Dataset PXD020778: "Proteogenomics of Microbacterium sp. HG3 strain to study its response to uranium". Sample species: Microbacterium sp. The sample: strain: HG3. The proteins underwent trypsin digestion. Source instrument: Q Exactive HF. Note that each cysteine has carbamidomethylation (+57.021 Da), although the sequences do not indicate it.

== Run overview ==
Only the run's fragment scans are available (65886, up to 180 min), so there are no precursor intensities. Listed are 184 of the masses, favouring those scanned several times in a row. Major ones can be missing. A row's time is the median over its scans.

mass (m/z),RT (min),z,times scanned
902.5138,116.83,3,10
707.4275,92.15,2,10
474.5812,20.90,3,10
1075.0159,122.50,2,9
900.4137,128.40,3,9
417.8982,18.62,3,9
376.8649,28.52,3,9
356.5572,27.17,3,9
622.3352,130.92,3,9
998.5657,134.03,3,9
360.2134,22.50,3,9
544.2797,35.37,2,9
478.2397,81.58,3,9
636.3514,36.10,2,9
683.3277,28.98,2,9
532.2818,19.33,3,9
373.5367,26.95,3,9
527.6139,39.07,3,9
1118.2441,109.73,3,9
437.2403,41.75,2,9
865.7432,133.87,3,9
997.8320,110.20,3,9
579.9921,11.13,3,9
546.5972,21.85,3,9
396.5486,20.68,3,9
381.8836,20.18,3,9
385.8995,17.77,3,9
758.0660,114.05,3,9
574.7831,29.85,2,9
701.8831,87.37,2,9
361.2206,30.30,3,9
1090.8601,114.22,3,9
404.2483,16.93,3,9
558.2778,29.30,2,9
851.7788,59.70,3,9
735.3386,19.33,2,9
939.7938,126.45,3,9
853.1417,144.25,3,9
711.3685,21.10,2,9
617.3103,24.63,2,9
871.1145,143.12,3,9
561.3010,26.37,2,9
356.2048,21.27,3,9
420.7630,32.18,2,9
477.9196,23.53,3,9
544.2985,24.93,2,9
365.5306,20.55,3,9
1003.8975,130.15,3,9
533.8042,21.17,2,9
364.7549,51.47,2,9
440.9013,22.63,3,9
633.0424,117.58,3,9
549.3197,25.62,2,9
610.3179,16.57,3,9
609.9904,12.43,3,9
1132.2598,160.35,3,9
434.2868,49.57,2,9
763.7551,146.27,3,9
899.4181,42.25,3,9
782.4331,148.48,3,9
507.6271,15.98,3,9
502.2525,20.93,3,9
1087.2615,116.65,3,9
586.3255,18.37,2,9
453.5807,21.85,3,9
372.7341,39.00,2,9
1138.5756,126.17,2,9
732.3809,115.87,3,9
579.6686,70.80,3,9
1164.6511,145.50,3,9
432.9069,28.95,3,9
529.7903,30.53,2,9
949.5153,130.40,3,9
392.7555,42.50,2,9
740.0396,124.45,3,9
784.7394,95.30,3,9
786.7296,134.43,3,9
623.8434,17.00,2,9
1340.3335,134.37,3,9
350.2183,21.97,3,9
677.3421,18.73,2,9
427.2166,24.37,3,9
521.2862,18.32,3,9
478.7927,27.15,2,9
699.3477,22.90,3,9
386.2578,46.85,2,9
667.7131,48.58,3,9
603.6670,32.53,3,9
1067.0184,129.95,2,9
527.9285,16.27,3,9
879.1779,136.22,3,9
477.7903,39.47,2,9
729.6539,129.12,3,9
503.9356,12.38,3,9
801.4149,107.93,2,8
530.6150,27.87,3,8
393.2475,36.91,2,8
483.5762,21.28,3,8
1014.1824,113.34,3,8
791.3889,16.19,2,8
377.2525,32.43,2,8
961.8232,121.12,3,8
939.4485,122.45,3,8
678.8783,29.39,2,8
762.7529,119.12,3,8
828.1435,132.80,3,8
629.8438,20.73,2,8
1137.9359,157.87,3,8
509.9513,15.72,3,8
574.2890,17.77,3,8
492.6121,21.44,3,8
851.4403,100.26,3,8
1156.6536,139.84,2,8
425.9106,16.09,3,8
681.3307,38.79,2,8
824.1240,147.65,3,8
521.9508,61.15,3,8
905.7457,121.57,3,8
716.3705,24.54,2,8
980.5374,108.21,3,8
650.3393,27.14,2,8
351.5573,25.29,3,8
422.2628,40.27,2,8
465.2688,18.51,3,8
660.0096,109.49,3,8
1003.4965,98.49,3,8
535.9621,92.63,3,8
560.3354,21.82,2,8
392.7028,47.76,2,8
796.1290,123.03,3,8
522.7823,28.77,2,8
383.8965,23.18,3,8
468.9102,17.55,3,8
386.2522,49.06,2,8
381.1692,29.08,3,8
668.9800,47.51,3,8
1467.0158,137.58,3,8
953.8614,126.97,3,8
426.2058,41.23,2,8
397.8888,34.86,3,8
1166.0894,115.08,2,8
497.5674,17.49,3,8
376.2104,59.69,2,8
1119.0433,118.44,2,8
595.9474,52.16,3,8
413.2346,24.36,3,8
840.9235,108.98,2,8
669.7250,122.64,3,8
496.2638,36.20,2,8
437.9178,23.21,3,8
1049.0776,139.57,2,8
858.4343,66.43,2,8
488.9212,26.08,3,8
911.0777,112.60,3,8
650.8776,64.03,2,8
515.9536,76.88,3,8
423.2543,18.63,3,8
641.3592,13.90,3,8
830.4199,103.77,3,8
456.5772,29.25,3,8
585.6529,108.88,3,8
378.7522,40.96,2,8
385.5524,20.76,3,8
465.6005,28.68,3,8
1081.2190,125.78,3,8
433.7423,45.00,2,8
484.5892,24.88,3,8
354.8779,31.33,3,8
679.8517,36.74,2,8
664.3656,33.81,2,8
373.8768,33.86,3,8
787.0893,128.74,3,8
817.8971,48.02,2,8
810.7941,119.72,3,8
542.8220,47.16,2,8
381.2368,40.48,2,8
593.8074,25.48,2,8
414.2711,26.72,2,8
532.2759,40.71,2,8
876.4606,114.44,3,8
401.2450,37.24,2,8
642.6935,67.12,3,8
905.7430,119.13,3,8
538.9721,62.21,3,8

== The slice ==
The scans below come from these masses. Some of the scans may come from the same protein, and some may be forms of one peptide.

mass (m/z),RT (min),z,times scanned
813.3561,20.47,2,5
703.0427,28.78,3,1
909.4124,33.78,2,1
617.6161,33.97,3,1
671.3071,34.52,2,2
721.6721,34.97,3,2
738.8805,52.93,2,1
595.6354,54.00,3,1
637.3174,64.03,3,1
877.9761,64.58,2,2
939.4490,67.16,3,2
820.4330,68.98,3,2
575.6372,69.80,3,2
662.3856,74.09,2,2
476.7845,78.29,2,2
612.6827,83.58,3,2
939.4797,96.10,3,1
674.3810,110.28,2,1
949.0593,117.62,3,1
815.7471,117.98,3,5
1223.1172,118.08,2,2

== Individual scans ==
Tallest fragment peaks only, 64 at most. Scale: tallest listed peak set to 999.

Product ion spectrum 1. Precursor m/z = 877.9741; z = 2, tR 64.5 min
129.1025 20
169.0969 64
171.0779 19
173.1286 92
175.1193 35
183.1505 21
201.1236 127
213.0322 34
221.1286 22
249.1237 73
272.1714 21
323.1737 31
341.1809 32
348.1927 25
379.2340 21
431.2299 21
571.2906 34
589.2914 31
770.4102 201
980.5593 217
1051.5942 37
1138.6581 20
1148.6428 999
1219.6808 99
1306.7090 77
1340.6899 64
Ion assignments:
175.1193 y(1) +R
272.1714 y(2) +P
770.4102 y(7)
980.5593 y(9) +PI
1051.5942 y(10) +A
1148.6428 y(11) +P
1219.6808 y(12) +A
1306.7090 y(13) +S
201.1236 b(2) +SL
348.1927 b(3) +F
431.2299 b(4)-H2O
589.2914 b(6)-H2O
173.1286 a(2)
169.0969 internal AP
221.1286 internal FT-CO
249.1237 internal FT
379.2340 internal PAPI
ID: SLFTSAPAPIPQATTPR (prob. 99%)

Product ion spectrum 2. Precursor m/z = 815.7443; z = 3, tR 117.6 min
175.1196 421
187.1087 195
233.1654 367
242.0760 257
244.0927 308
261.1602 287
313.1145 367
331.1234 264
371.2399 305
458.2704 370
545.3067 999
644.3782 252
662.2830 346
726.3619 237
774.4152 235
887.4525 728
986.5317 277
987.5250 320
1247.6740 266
Ion assignments:
175.1196 y(1) +R
371.2399 y(3) +PV
458.2704 y(4) +S
545.3067 y(5) +S
644.3782 y(6) +V
887.4525 y(8) +DQ
986.5317 y(9) +V
331.1234 b(4)
242.0760 b(3)-H2O
313.1145 b(4)-H2O
187.1087 internal VS
233.1654 internal FL-CO
244.0927 internal DQ
261.1602 internal FL
ID: DGSAVTDGPQALSFLVDQVSSPVR (prob. 90%)

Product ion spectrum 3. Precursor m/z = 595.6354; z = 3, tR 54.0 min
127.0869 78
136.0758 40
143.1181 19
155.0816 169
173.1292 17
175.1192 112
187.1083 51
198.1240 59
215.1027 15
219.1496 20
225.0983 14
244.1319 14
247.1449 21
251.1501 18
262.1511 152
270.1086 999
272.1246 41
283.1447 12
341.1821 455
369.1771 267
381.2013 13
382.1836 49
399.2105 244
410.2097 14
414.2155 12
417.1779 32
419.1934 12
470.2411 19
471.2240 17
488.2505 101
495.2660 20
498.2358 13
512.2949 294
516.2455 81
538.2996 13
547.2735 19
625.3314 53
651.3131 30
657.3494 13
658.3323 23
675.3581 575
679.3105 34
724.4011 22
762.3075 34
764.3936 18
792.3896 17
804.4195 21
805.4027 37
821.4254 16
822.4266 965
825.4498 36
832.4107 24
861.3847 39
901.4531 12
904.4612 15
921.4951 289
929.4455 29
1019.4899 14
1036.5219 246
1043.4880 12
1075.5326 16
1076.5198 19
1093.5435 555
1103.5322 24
Ion assignments:
175.1192 y(1) +R
538.2996 y(4) +LSY
625.3314 y(5) +S
724.4011 y(6) +V
825.4498 y(7) +T
512.2949 y(9)(2+) +VV
861.3847 b(7)
1043.4880 b(9)-H2O
136.0758 immonium Y
ID: NFNRDDVVTVSLSYR (prob. 90%)

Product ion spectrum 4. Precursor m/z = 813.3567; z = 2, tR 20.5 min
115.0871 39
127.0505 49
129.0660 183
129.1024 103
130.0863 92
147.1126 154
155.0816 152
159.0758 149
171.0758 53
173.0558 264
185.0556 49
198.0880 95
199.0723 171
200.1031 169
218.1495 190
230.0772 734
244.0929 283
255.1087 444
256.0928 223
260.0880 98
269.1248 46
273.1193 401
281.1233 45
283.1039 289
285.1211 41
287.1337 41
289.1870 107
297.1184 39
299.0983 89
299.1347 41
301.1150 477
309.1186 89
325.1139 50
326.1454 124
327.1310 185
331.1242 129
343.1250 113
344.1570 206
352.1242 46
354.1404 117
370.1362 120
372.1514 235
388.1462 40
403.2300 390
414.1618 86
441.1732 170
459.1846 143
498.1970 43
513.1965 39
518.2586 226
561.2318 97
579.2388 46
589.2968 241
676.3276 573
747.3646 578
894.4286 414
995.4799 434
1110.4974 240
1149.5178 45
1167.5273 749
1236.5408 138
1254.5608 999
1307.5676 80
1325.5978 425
Ion assignments:
147.1126 y(1) +K
218.1495 y(2) +A
289.1870 y(3) +A
403.2300 y(4) +N
518.2586 y(5) +D
589.2968 y(6) +A
676.3276 y(7) +S
747.3646 y(8) +A
894.4286 y(9) +F
995.4799 y(10) +T
1110.4974 y(11) +D
1167.5273 y(12) +G
1254.5608 y(13) +S
1325.5978 y(14) +A
173.0558 b(2) +GD
230.0772 b(3) +G
301.1150 b(4) +A
372.1514 b(5) +A
459.1846 b(6) +S
129.1024 y(1)-H2O
130.0863 y(1)-NH3
1149.5178 y(12)-H2O
1236.5408 y(13)-H2O
283.1039 b(4)-H2O
354.1404 b(5)-H2O
441.1732 b(6)-H2O
498.1970 b(7)-H2O
273.1193 a(4)
344.1570 a(5)
129.0660 internal GA
159.0758 internal AS
200.1031 internal GAA
244.0929 internal DGA
260.0880 internal SGD
287.1337 internal GAAS
331.1242 internal ASGD
388.1462 internal SADN
ID: GDGAASGDTFASADNAAK (prob. 99%)

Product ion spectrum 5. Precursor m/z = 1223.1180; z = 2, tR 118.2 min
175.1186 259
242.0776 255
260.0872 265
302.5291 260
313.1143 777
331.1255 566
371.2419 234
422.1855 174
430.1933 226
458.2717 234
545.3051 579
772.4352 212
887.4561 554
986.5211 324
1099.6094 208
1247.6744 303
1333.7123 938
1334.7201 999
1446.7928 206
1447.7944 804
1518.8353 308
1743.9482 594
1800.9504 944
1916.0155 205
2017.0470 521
The same neutral mass as scan 2, in a different charge state. Recurring here: scan 2's b(4), y(1), y(3), y(4), y(5), y(8) and y(9).
Ion assignments:
175.1186 y(1) +R
371.2419 y(3) +PV
458.2717 y(4) +S
545.3051 y(5) +S
772.4352 y(7) +QV
887.4561 y(8) +D
986.5211 y(9) +V
1099.6094 y(10) +L
1333.7123 y(12) +SF
1446.7928 y(13) +L
260.0872 b(3) +DGS
331.1255 b(4) +A
430.1933 b(5) +V
242.0776 b(3)-H2O
313.1143 b(4)-H2O
1334.7201 y(12) iso1
ID: DGSAVTDGPQALSFLVDQVSSPVR (prob. 99%)

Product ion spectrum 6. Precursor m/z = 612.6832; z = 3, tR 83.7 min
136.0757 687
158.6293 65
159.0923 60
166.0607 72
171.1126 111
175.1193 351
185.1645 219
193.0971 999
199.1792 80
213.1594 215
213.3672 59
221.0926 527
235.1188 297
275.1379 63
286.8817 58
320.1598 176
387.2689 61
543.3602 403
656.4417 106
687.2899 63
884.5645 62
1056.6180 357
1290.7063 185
Ion assignments:
175.1193 y(1) +R
387.2689 y(3) +VL
543.3602 y(5) +GV
656.4417 y(6) +I
884.5645 y(8) +EV
1056.6180 y(10) +GD
1290.7063 y(12) +PH
221.0926 b(2) +GY
320.1598 b(3) +V
193.0971 a(2)
171.1126 internal IG
185.1645 internal VL-CO
213.1594 internal VL
235.1188 internal PH
136.0757 immonium Y
ID: GYVLIPHGDEVIGVVLR (prob. 99%)

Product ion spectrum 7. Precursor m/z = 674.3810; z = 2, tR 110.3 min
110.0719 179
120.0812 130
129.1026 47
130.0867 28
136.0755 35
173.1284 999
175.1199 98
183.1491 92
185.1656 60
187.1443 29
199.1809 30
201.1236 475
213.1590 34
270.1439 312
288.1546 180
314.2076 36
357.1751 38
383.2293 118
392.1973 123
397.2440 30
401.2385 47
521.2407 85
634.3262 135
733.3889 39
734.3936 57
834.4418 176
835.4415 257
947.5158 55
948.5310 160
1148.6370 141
Ion assignments:
392.1973 y(3) +NMK
521.2407 y(4) +E
634.3262 y(5) +L
733.3889 y(6) +V
834.4418 y(7) +T
947.5158 y(8) +L
201.1236 b(2) +SL
288.1546 b(3) +S
401.2385 b(4) +L
129.1026 y(1)-H2O
130.0867 y(1)-NH3
270.1439 b(3)-H2O
383.2293 b(4)-H2O
173.1284 a(2)
185.1656 internal VL-CO
213.1590 internal VL
314.2076 internal LSL
357.1751 internal LEN
ID: SLSLLTVLENMK (prob. 99%)
Protein: ABC transporter domain-containing protein (MLI01_23830, A0A4Y4B6U4, Microbacterium maritypicum)

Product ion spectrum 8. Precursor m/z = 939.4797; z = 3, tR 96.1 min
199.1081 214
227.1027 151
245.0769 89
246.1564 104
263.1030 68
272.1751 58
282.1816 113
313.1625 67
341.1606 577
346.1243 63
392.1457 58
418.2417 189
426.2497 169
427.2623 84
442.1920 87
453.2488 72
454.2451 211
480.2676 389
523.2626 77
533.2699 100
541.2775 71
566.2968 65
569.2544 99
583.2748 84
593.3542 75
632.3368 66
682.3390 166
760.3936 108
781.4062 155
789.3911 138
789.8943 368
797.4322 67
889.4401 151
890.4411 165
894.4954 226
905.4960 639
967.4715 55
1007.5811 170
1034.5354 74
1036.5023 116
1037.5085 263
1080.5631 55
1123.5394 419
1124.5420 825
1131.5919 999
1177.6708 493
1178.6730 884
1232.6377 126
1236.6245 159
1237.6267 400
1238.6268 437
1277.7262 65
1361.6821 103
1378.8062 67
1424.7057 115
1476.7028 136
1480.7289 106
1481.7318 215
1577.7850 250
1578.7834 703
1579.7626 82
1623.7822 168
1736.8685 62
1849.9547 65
Ion assignments:
246.1564 y(2) +AR
480.2676 y(4) +PH
593.3542 y(5) +L
905.4960 y(8) +PSQ
453.2488 y(8)(2+)
1034.5354 y(9) +E
1131.5919 y(10) +P
566.2968 y(10)(2+)
1232.6377 y(11) +T
1361.6821 y(12) +E
1476.7028 y(13) +D
1623.7822 y(14) +F
1736.8685 y(15) +L
1849.9547 y(16) +L
442.1920 b(5)
967.4715 b(10)
1080.5631 b(11) +L
346.1243 internal DET
392.1457 internal FDE
569.2544 internal PTGPSE
ID: ADPTGPSEIVLLFDETPEPSQLPHAR (prob. 99%)
Probable co-eluting peptide: VSIPGWISFEQVDTAAR (2+), giving y(4) 418.2417, y(5) 533.2699, y(6) 632.3368, y(7) 760.3936, y(8) 889.4401, y(9) 1036.5023, y(10) 1123.5394, y(11) 1236.6245

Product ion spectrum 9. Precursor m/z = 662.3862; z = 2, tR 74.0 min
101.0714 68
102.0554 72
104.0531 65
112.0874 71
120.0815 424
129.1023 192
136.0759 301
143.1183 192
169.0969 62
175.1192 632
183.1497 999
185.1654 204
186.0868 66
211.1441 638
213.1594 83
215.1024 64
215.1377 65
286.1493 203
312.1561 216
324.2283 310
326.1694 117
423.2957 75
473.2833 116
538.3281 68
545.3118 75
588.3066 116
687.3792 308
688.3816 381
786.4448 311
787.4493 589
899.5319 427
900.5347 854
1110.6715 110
Ion assignments:
175.1192 y(1) +R
473.2833 y(4) +AVQ
588.3066 y(5) +D
687.3792 y(6) +V
786.4448 y(7) +V
899.5319 y(8) +L
215.1024 b(2) +VD
312.1561 b(3) +P
538.3281 b(5) +IL
286.1493 y(2)-NH3
324.2283 internal PIL
326.1694 internal DPI
423.2957 internal PILV
101.0714 immonium Q
112.0874 immonium R-NH3
ID: VDPILVVDAVQR (prob. 99%)
Protein: ABC transporter domain-containing protein (MLI01_23830, A0A4Y4B6U4, Microbacterium maritypicum)

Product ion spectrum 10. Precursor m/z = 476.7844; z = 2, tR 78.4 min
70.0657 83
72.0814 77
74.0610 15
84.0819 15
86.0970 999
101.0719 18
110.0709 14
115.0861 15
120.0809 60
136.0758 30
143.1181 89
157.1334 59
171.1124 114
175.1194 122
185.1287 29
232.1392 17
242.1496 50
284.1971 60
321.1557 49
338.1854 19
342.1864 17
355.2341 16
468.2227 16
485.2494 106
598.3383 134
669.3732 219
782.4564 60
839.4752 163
Ion assignments:
175.1194 y(1) +R
338.1854 y(2) +Y
485.2494 y(3) +F
598.3383 y(4) +L
669.3732 y(5) +A
782.4564 y(6) +L
839.4752 y(7) +G
171.1124 b(2) +LG
284.1971 b(3) +L
355.2341 b(4) +A
321.1557 y(2)-NH3
468.2227 y(3)-NH3
143.1181 a(2)
157.1334 internal LA-CO
185.1287 internal LA
242.1496 internal GLA
86.0970 immonium L/I
120.0809 immonium F
136.0758 immonium Y
ID: LGLALFYR (prob. 99%)
Protein: Endonuclease/exonuclease/phosphatase domain-containing protein (MLI01_28770, A0A4Y4BB46, Microbacterium maritypicum)

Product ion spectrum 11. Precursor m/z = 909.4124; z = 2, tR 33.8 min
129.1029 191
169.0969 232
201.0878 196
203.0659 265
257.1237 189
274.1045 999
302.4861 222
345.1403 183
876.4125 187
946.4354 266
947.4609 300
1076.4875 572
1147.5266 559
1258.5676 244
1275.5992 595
Ion assignments:
946.4354 y(9)
203.0659 b(2) +SD
274.1045 b(3) +A
345.1403 b(4) +A
129.1029 y(1)-H2O
ID: SDAAAQQAEAEAAEAEQK (prob. 60%)

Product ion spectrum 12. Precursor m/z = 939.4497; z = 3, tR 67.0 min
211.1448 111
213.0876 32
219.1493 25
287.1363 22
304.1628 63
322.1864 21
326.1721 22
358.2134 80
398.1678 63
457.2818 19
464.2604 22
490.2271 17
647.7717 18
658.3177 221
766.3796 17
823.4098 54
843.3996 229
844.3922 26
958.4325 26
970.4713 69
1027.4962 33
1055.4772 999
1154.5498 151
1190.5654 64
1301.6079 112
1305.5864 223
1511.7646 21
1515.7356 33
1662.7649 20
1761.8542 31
Ion assignments:
304.1628 y(2) +ER
490.2271 y(4) +GE
658.3177 y(6) +PA
843.3996 y(8) +GQ
958.4325 y(9) +D
1055.4772 y(10) +P
1154.5498 y(11) +V
1301.6079 y(12) +F
1511.7646 y(14) +PI
322.1864 b(3) +LAH
464.2604 b(5) +AA
766.3796 b(9)
823.4098 b(10) +G
970.4713 b(11) +F
1027.4962 b(12) +G
1190.5654 b(13) +Y
1305.5864 b(14) +D
1515.7356 b(16) +PI
1662.7649 b(17) +F
1761.8542 b(18) +V
287.1363 y(2)-NH3
211.1448 internal PI
213.0876 internal DP
326.1721 internal DPI
358.2134 internal PIF
398.1678 internal PDGQ
457.2818 internal PIFV
ID: LAHAASGTGGFGYDPIFVPDGQPAGEER (prob. 99%)

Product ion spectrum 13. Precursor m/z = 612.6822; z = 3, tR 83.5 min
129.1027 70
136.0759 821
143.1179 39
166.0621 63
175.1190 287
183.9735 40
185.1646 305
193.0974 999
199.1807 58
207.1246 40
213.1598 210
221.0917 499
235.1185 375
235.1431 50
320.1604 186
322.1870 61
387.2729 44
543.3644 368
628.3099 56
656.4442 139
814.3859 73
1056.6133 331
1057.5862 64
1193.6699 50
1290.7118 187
Same precursor as scan 6 and at about the same time. Shared peaks include scan 6's b(2), b(3), y(1), y(3), y(5), y(6), y(10) and y(12).
Ion assignments:
175.1190 y(1) +R
387.2729 y(3) +VL
543.3644 y(5) +GV
656.4442 y(6) +I
1056.6133 y(10)
1193.6699 y(11) +H
1290.7118 y(12) +P
221.0917 b(2) +GY
320.1604 b(3) +V
193.0974 a(2)
185.1646 internal VL-CO
207.1246 internal PH-CO
213.1598 internal VL
235.1185 internal PH
136.0759 immonium Y
ID: GYVLIPHGDEVIGVVLR (prob. 99%)

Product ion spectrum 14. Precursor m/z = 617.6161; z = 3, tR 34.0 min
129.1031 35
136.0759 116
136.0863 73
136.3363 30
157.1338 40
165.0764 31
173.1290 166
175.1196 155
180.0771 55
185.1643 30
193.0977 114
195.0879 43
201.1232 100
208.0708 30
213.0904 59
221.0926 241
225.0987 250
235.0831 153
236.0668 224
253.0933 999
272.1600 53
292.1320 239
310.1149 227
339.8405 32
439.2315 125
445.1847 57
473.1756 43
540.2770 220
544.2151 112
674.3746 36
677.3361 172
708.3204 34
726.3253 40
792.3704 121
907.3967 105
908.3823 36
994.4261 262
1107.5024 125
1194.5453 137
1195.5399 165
Ion assignments:
175.1196 y(1) +R
439.2315 y(3) +YT
540.2770 y(4) +T
677.3361 y(5) +H
792.3704 y(6) +D
907.3967 y(7) +D
994.4261 y(8) +S
1107.5024 y(9) +L
1194.5453 y(10) +S
253.0933 b(2) +DH
310.1149 b(3) +G
473.1756 b(4) +Y
544.2151 b(5) +A
235.0831 b(2)-H2O
726.3253 b(7)-H2O
225.0987 a(2)
445.1847 a(4)
173.1290 internal LS-CO
193.0977 internal GY-CO
195.0879 internal HG
201.1232 internal LS
221.0926 internal GY
272.1600 internal ALS
292.1320 internal GYA
136.0759 immonium Y
1195.5399 y(10) iso1
ID: DHGYALSLSDDHTYTR (prob. 99%)
Protein: Endonuclease/exonuclease/phosphatase domain-containing protein (MLI01_28770, A0A4Y4BB46, Microbacterium maritypicum)

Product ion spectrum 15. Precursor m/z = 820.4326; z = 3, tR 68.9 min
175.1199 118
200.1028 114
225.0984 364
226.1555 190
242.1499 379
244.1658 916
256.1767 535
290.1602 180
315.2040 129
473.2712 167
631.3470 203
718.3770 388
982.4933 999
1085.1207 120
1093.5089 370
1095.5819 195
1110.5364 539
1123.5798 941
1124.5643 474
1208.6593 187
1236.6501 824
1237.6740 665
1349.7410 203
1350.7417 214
Ion assignments:
244.1658 y(2) +PK
315.2040 y(3) +A
473.2712 y(5) +TG
631.3470 y(7) +GT
718.3770 y(8) +S
982.4933 y(10) +YT
1110.5364 y(11) +Q
256.1767 b(2) +RV
1123.5798 b(11)
1236.6501 b(12) +L
1349.7410 b(13) +L
226.1555 y(2)-H2O
1093.5089 y(11)-NH3
1095.5819 a(11)
1208.6593 a(12)
242.1499 internal LQ
1350.7417 b(13) iso1
ID: RVPGPTLDDTALLQYTSGTTGAPK (prob. 90%)

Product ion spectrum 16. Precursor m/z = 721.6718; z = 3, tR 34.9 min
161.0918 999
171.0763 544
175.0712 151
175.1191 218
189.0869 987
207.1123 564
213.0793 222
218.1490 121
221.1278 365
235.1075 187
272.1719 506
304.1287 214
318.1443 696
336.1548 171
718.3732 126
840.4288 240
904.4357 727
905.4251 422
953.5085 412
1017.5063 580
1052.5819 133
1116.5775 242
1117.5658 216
Ion assignments:
175.1191 y(1) +R
272.1719 y(2) +P
718.3732 y(6)
904.4357 y(8) +GE
1017.5063 y(9) +L
1116.5775 y(10) +V
189.0869 b(2) +ST
336.1548 b(3) +F
840.4288 y(8)-CH4SO
1052.5819 y(10)-CH4SO
905.4251 y(17)-H2O(2+)
171.0763 b(2)-H2O
318.1443 b(3)-H2O
161.0918 a(2)
175.0712 internal SS
207.1123 internal FS-CO
235.1075 internal FS
ID: STFSSSEGTYVLGEGM[+15.9949]KNPR (prob. 90%)

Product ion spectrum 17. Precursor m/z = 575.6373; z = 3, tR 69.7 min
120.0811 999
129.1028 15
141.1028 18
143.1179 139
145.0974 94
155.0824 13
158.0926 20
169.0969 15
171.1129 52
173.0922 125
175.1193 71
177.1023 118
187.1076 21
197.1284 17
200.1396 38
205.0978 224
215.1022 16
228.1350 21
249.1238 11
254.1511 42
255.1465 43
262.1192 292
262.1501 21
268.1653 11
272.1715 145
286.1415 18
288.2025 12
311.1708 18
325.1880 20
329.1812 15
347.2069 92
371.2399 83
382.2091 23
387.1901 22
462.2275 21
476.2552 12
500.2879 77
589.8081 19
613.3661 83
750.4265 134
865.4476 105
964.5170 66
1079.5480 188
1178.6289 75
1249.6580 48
Ion assignments:
175.1193 y(1) +R
272.1715 y(2) +P
371.2399 y(3) +V
500.2879 y(4) +E
613.3661 y(5) +L
750.4265 y(6) +H
865.4476 y(7) +D
964.5170 y(8) +V
1079.5480 y(9) +D
1178.6289 y(10) +V
589.8081 y(10)(2+)
1249.6580 y(11) +A
205.0978 b(2) +FG
262.1192 b(3) +G
476.2552 b(5) +LT
158.0926 y(1)-NH3
255.1465 y(2)-NH3
177.1023 a(2)
143.1179 internal GL-CO
145.0974 internal TA-CO
155.0824 internal TA-H2O
171.1129 internal GL
173.0922 internal TA
187.1076 internal VD-CO
197.1284 internal VP
215.1022 internal VD
228.1350 internal GGL
286.1415 internal AVD
329.1812 internal GGLT
387.1901 internal TAVD
120.0811 immonium F
ID: FGGLTAVDVDHLEVPR (prob. 99%)
Protein: ABC transporter domain-containing protein (MLI01_23830, A0A4Y4B6U4, Microbacterium maritypicum)

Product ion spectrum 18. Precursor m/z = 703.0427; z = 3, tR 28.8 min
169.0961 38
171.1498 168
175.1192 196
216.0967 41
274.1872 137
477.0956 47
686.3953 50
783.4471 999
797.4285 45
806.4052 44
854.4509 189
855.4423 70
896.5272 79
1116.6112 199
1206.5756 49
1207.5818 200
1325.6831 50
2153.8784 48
Ion assignments:
175.1192 y(1) +R
686.3953 y(7)
783.4471 y(8) +P
896.5272 y(9) +L
1116.6112 y(11) +GY
797.4285 b(7)
854.4509 b(8) +G
169.0961 internal PA
ID: LRAEQQAGHGYLPAGGNVLR (prob. 90%)

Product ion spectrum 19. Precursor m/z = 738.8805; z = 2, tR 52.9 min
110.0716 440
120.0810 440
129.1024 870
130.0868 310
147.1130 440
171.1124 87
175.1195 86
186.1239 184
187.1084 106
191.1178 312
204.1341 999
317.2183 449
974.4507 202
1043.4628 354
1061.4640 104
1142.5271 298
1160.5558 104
Ion assignments:
147.1130 y(1) +K
204.1341 y(2) +G
317.2183 y(3) +I
974.4507 b(9)
1061.4640 b(10) +S
1160.5558 b(11) +V
129.1024 y(1)-H2O
130.0868 y(1)-NH3
186.1239 y(2)-H2O
187.1084 y(2)-NH3
1043.4628 b(10)-H2O
1142.5271 b(11)-H2O
191.1178 a(2)
171.1124 internal IG
110.0716 immonium H
120.0810 immonium F
ID: AFGTHDMTLSVIGK (prob. 90%)

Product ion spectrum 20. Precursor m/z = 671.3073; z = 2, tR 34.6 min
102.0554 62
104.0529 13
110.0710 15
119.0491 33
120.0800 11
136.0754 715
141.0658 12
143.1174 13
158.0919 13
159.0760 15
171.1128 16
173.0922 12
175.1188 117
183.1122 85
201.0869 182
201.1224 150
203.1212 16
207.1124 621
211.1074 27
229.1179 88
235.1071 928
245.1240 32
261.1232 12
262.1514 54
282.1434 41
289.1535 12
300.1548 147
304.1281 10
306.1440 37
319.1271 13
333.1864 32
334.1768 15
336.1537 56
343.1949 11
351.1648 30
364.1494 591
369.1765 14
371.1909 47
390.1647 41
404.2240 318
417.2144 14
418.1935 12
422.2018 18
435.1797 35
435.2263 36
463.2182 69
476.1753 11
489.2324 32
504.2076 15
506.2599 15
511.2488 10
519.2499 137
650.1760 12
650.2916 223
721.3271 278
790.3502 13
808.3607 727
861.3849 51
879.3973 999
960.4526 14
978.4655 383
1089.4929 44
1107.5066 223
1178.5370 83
Ion assignments:
175.1188 y(1) +R
262.1514 y(2) +S
333.1864 y(3) +A
404.2240 y(4) +A
519.2499 y(5) +D
650.2916 y(6) +M
721.3271 y(7) +A
808.3607 y(8) +S
879.3973 y(9) +A
978.4655 y(10) +V
1107.5066 y(11) +E
1178.5370 y(12) +A
235.1071 b(2) +YA
364.1494 b(3) +E
463.2182 b(4) +V
158.0919 y(1)-NH3
245.1240 y(2)-NH3
790.3502 y(8)-H2O
861.3849 y(9)-H2O
960.4526 y(10)-H2O
1089.4929 y(11)-H2O
207.1124 a(2)
336.1537 a(3)
435.2263 a(4)
141.0658 internal AS-H2O
143.1174 internal VA-CO
159.0760 internal AS
171.1128 internal VA
173.0922 internal AE-CO
201.0869 internal AE
201.1224 internal EV-CO
211.1074 internal EV-H2O
229.1179 internal EV
282.1434 internal AEV-H2O
300.1548 internal AEV
371.1909 internal AEVA
102.0554 immonium E
104.0529 immonium M
136.0754 immonium Y
ID: YAEVASAMDAASR (prob. 99%)

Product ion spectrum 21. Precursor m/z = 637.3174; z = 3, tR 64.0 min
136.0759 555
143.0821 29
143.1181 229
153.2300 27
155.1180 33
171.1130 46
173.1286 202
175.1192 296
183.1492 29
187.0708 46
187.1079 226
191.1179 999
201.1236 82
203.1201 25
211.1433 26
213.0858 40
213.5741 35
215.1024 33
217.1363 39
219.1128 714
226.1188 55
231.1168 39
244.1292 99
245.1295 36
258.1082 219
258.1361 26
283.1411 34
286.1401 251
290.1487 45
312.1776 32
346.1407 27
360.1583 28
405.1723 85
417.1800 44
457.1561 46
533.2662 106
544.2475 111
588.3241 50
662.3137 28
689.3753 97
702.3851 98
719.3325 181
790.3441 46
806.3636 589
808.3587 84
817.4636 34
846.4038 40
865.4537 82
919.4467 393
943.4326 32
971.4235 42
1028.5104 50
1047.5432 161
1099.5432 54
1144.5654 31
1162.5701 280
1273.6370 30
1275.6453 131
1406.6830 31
Ion assignments:
175.1192 y(1) +R
533.2662 y(4) +QTE
662.3137 y(5) +E
719.3325 y(6) +G
806.3636 y(7) +S
919.4467 y(8) +L
1047.5432 y(9) +K
1162.5701 y(10) +D
1275.6453 y(11) +L
1406.6830 y(12) +M
846.4038 y(15)(2+) +ADV
219.1128 b(2) +FA
290.1487 b(3) +A
405.1723 b(4) +D
258.1361 y(4)-H2O(2+)
1144.5654 y(10)-H2O
191.1179 a(2)
143.0821 internal AA
173.1286 internal LS-CO
187.0708 internal AD
187.1079 internal DV-CO
201.1236 internal LS
203.1201 internal VM-CO
215.1024 internal DV
217.1363 internal ML-CO
231.1168 internal VM
244.1292 internal DK
245.1295 internal ML
258.1082 internal EQ
286.1401 internal ADV
346.1407 internal DVM
360.1583 internal MLD
417.1800 internal ADVM
ID: FAADVMLDKLSGEQTER (prob. 99%)

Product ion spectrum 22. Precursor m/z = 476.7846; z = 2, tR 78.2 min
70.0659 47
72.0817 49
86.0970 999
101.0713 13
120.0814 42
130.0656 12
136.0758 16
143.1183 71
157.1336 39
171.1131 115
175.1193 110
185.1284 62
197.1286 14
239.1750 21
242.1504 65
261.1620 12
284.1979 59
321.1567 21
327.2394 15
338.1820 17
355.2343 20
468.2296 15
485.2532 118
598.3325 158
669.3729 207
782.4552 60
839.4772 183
Same precursor as scan 10 and at about the same time. Shared peaks include that scan's b(4), y(1), y(2), y(3), y(4), y(5), y(6) and y(7).
Ion assignments:
175.1193 y(1) +R
338.1820 y(2) +Y
485.2532 y(3) +F
598.3325 y(4) +L
669.3729 y(5) +A
782.4552 y(6) +L
839.4772 y(7) +G
171.1131 b(2) +LG
284.1979 b(3) +L
355.2343 b(4) +A
321.1567 y(2)-NH3
468.2296 y(3)-NH3
143.1183 a(2)
327.2394 a(4)
157.1336 internal LA-CO
185.1284 internal LA
242.1504 internal GLA
261.1620 internal LF
86.0970 immonium L/I
120.0814 immonium F
136.0758 immonium Y
ID: LGLALFYR (prob. 99%)
Protein: Endonuclease/exonuclease/phosphatase domain-containing protein (MLI01_28770, A0A4Y4BB46, Microbacterium maritypicum)

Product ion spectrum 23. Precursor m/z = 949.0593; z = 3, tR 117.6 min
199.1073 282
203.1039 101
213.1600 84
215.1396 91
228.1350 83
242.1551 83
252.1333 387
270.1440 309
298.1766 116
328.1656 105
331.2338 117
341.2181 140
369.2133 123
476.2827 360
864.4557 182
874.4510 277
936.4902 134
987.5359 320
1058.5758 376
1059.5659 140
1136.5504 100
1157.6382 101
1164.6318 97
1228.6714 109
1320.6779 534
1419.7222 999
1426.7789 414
Ion assignments: no ion series assigned
ID: no confident match
Seems to contain ions of: IAVWEILHNDEVPTAVAIDEAVELAK (3+), giving y(3) 331.2338, y(8) 874.4510, y(9) 987.5359, y(10) 1058.5758, y(11) 1157.6382, y(12) 1228.6714, b(12) 1419.7222, y(14) 1426.7789

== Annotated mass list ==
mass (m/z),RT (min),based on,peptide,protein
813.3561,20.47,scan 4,GDGAASGDTFASADNAAK,-
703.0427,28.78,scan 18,LRAEQQAGHGYLPAGGNVLR,-
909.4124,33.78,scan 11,SDAAAQQAEAEAAEAEQK (uncertain),-
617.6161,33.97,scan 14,DHGYALSLSDDHTYTR,Endonuclease/exonuclease/phosphatase domain-containing protein (A0A4Y4BB46)
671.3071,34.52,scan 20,YAEVASAMDAASR,-
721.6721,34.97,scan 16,STFSSSEGTYVLGEGM[+15.9949]KNPR,-
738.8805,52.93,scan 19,AFGTHDMTLSVIGK,-
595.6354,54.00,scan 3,NFNRDDVVTVSLSYR,-
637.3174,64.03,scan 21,FAADVMLDKLSGEQTER,-
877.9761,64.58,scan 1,SLFTSAPAPIPQATTPR,-
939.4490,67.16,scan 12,LAHAASGTGGFGYDPIFVPDGQPAGEER,-
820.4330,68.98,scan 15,RVPGPTLDDTALLQYTSGTTGAPK,-
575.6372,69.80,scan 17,FGGLTAVDVDHLEVPR,ABC transporter domain-containing protein (A0A4Y4B6U4)
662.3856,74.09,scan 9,VDPILVVDAVQR,ABC transporter domain-containing protein (A0A4Y4B6U4)
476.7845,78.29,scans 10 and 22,LGLALFYR,Endonuclease/exonuclease/phosphatase domain-containing protein (A0A4Y4BB46)
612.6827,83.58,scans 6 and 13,GYVLIPHGDEVIGVVLR,-
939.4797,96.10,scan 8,ADPTGPSEIVLLFDETPEPSQLPHAR,-
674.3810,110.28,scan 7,SLSLLTVLENMK,ABC transporter domain-containing protein (A0A4Y4B6U4)
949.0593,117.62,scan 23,no label,-
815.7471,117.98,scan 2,DGSAVTDGPQALSFLVDQVSSPVR,-
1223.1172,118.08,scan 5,DGSAVTDGPQALSFLVDQVSSPVR,-

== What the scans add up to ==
- Scans 7, 9 and 17: 3 peptides of ABC transporter domain-containing protein (MLI01_23830, A0A4Y4B6U4, Microbacterium maritypicum). These scans cover residues 47-58, 60-75 and 136-147 of its 348 residues.
- Scans 10, 14 and 22: 2 peptides of Endonuclease/exonuclease/phosphatase domain-containing protein (MLI01_28770, A0A4Y4BB46, Microbacterium maritypicum). These scans cover residues 57-64 and 166-181 of its 222 residues.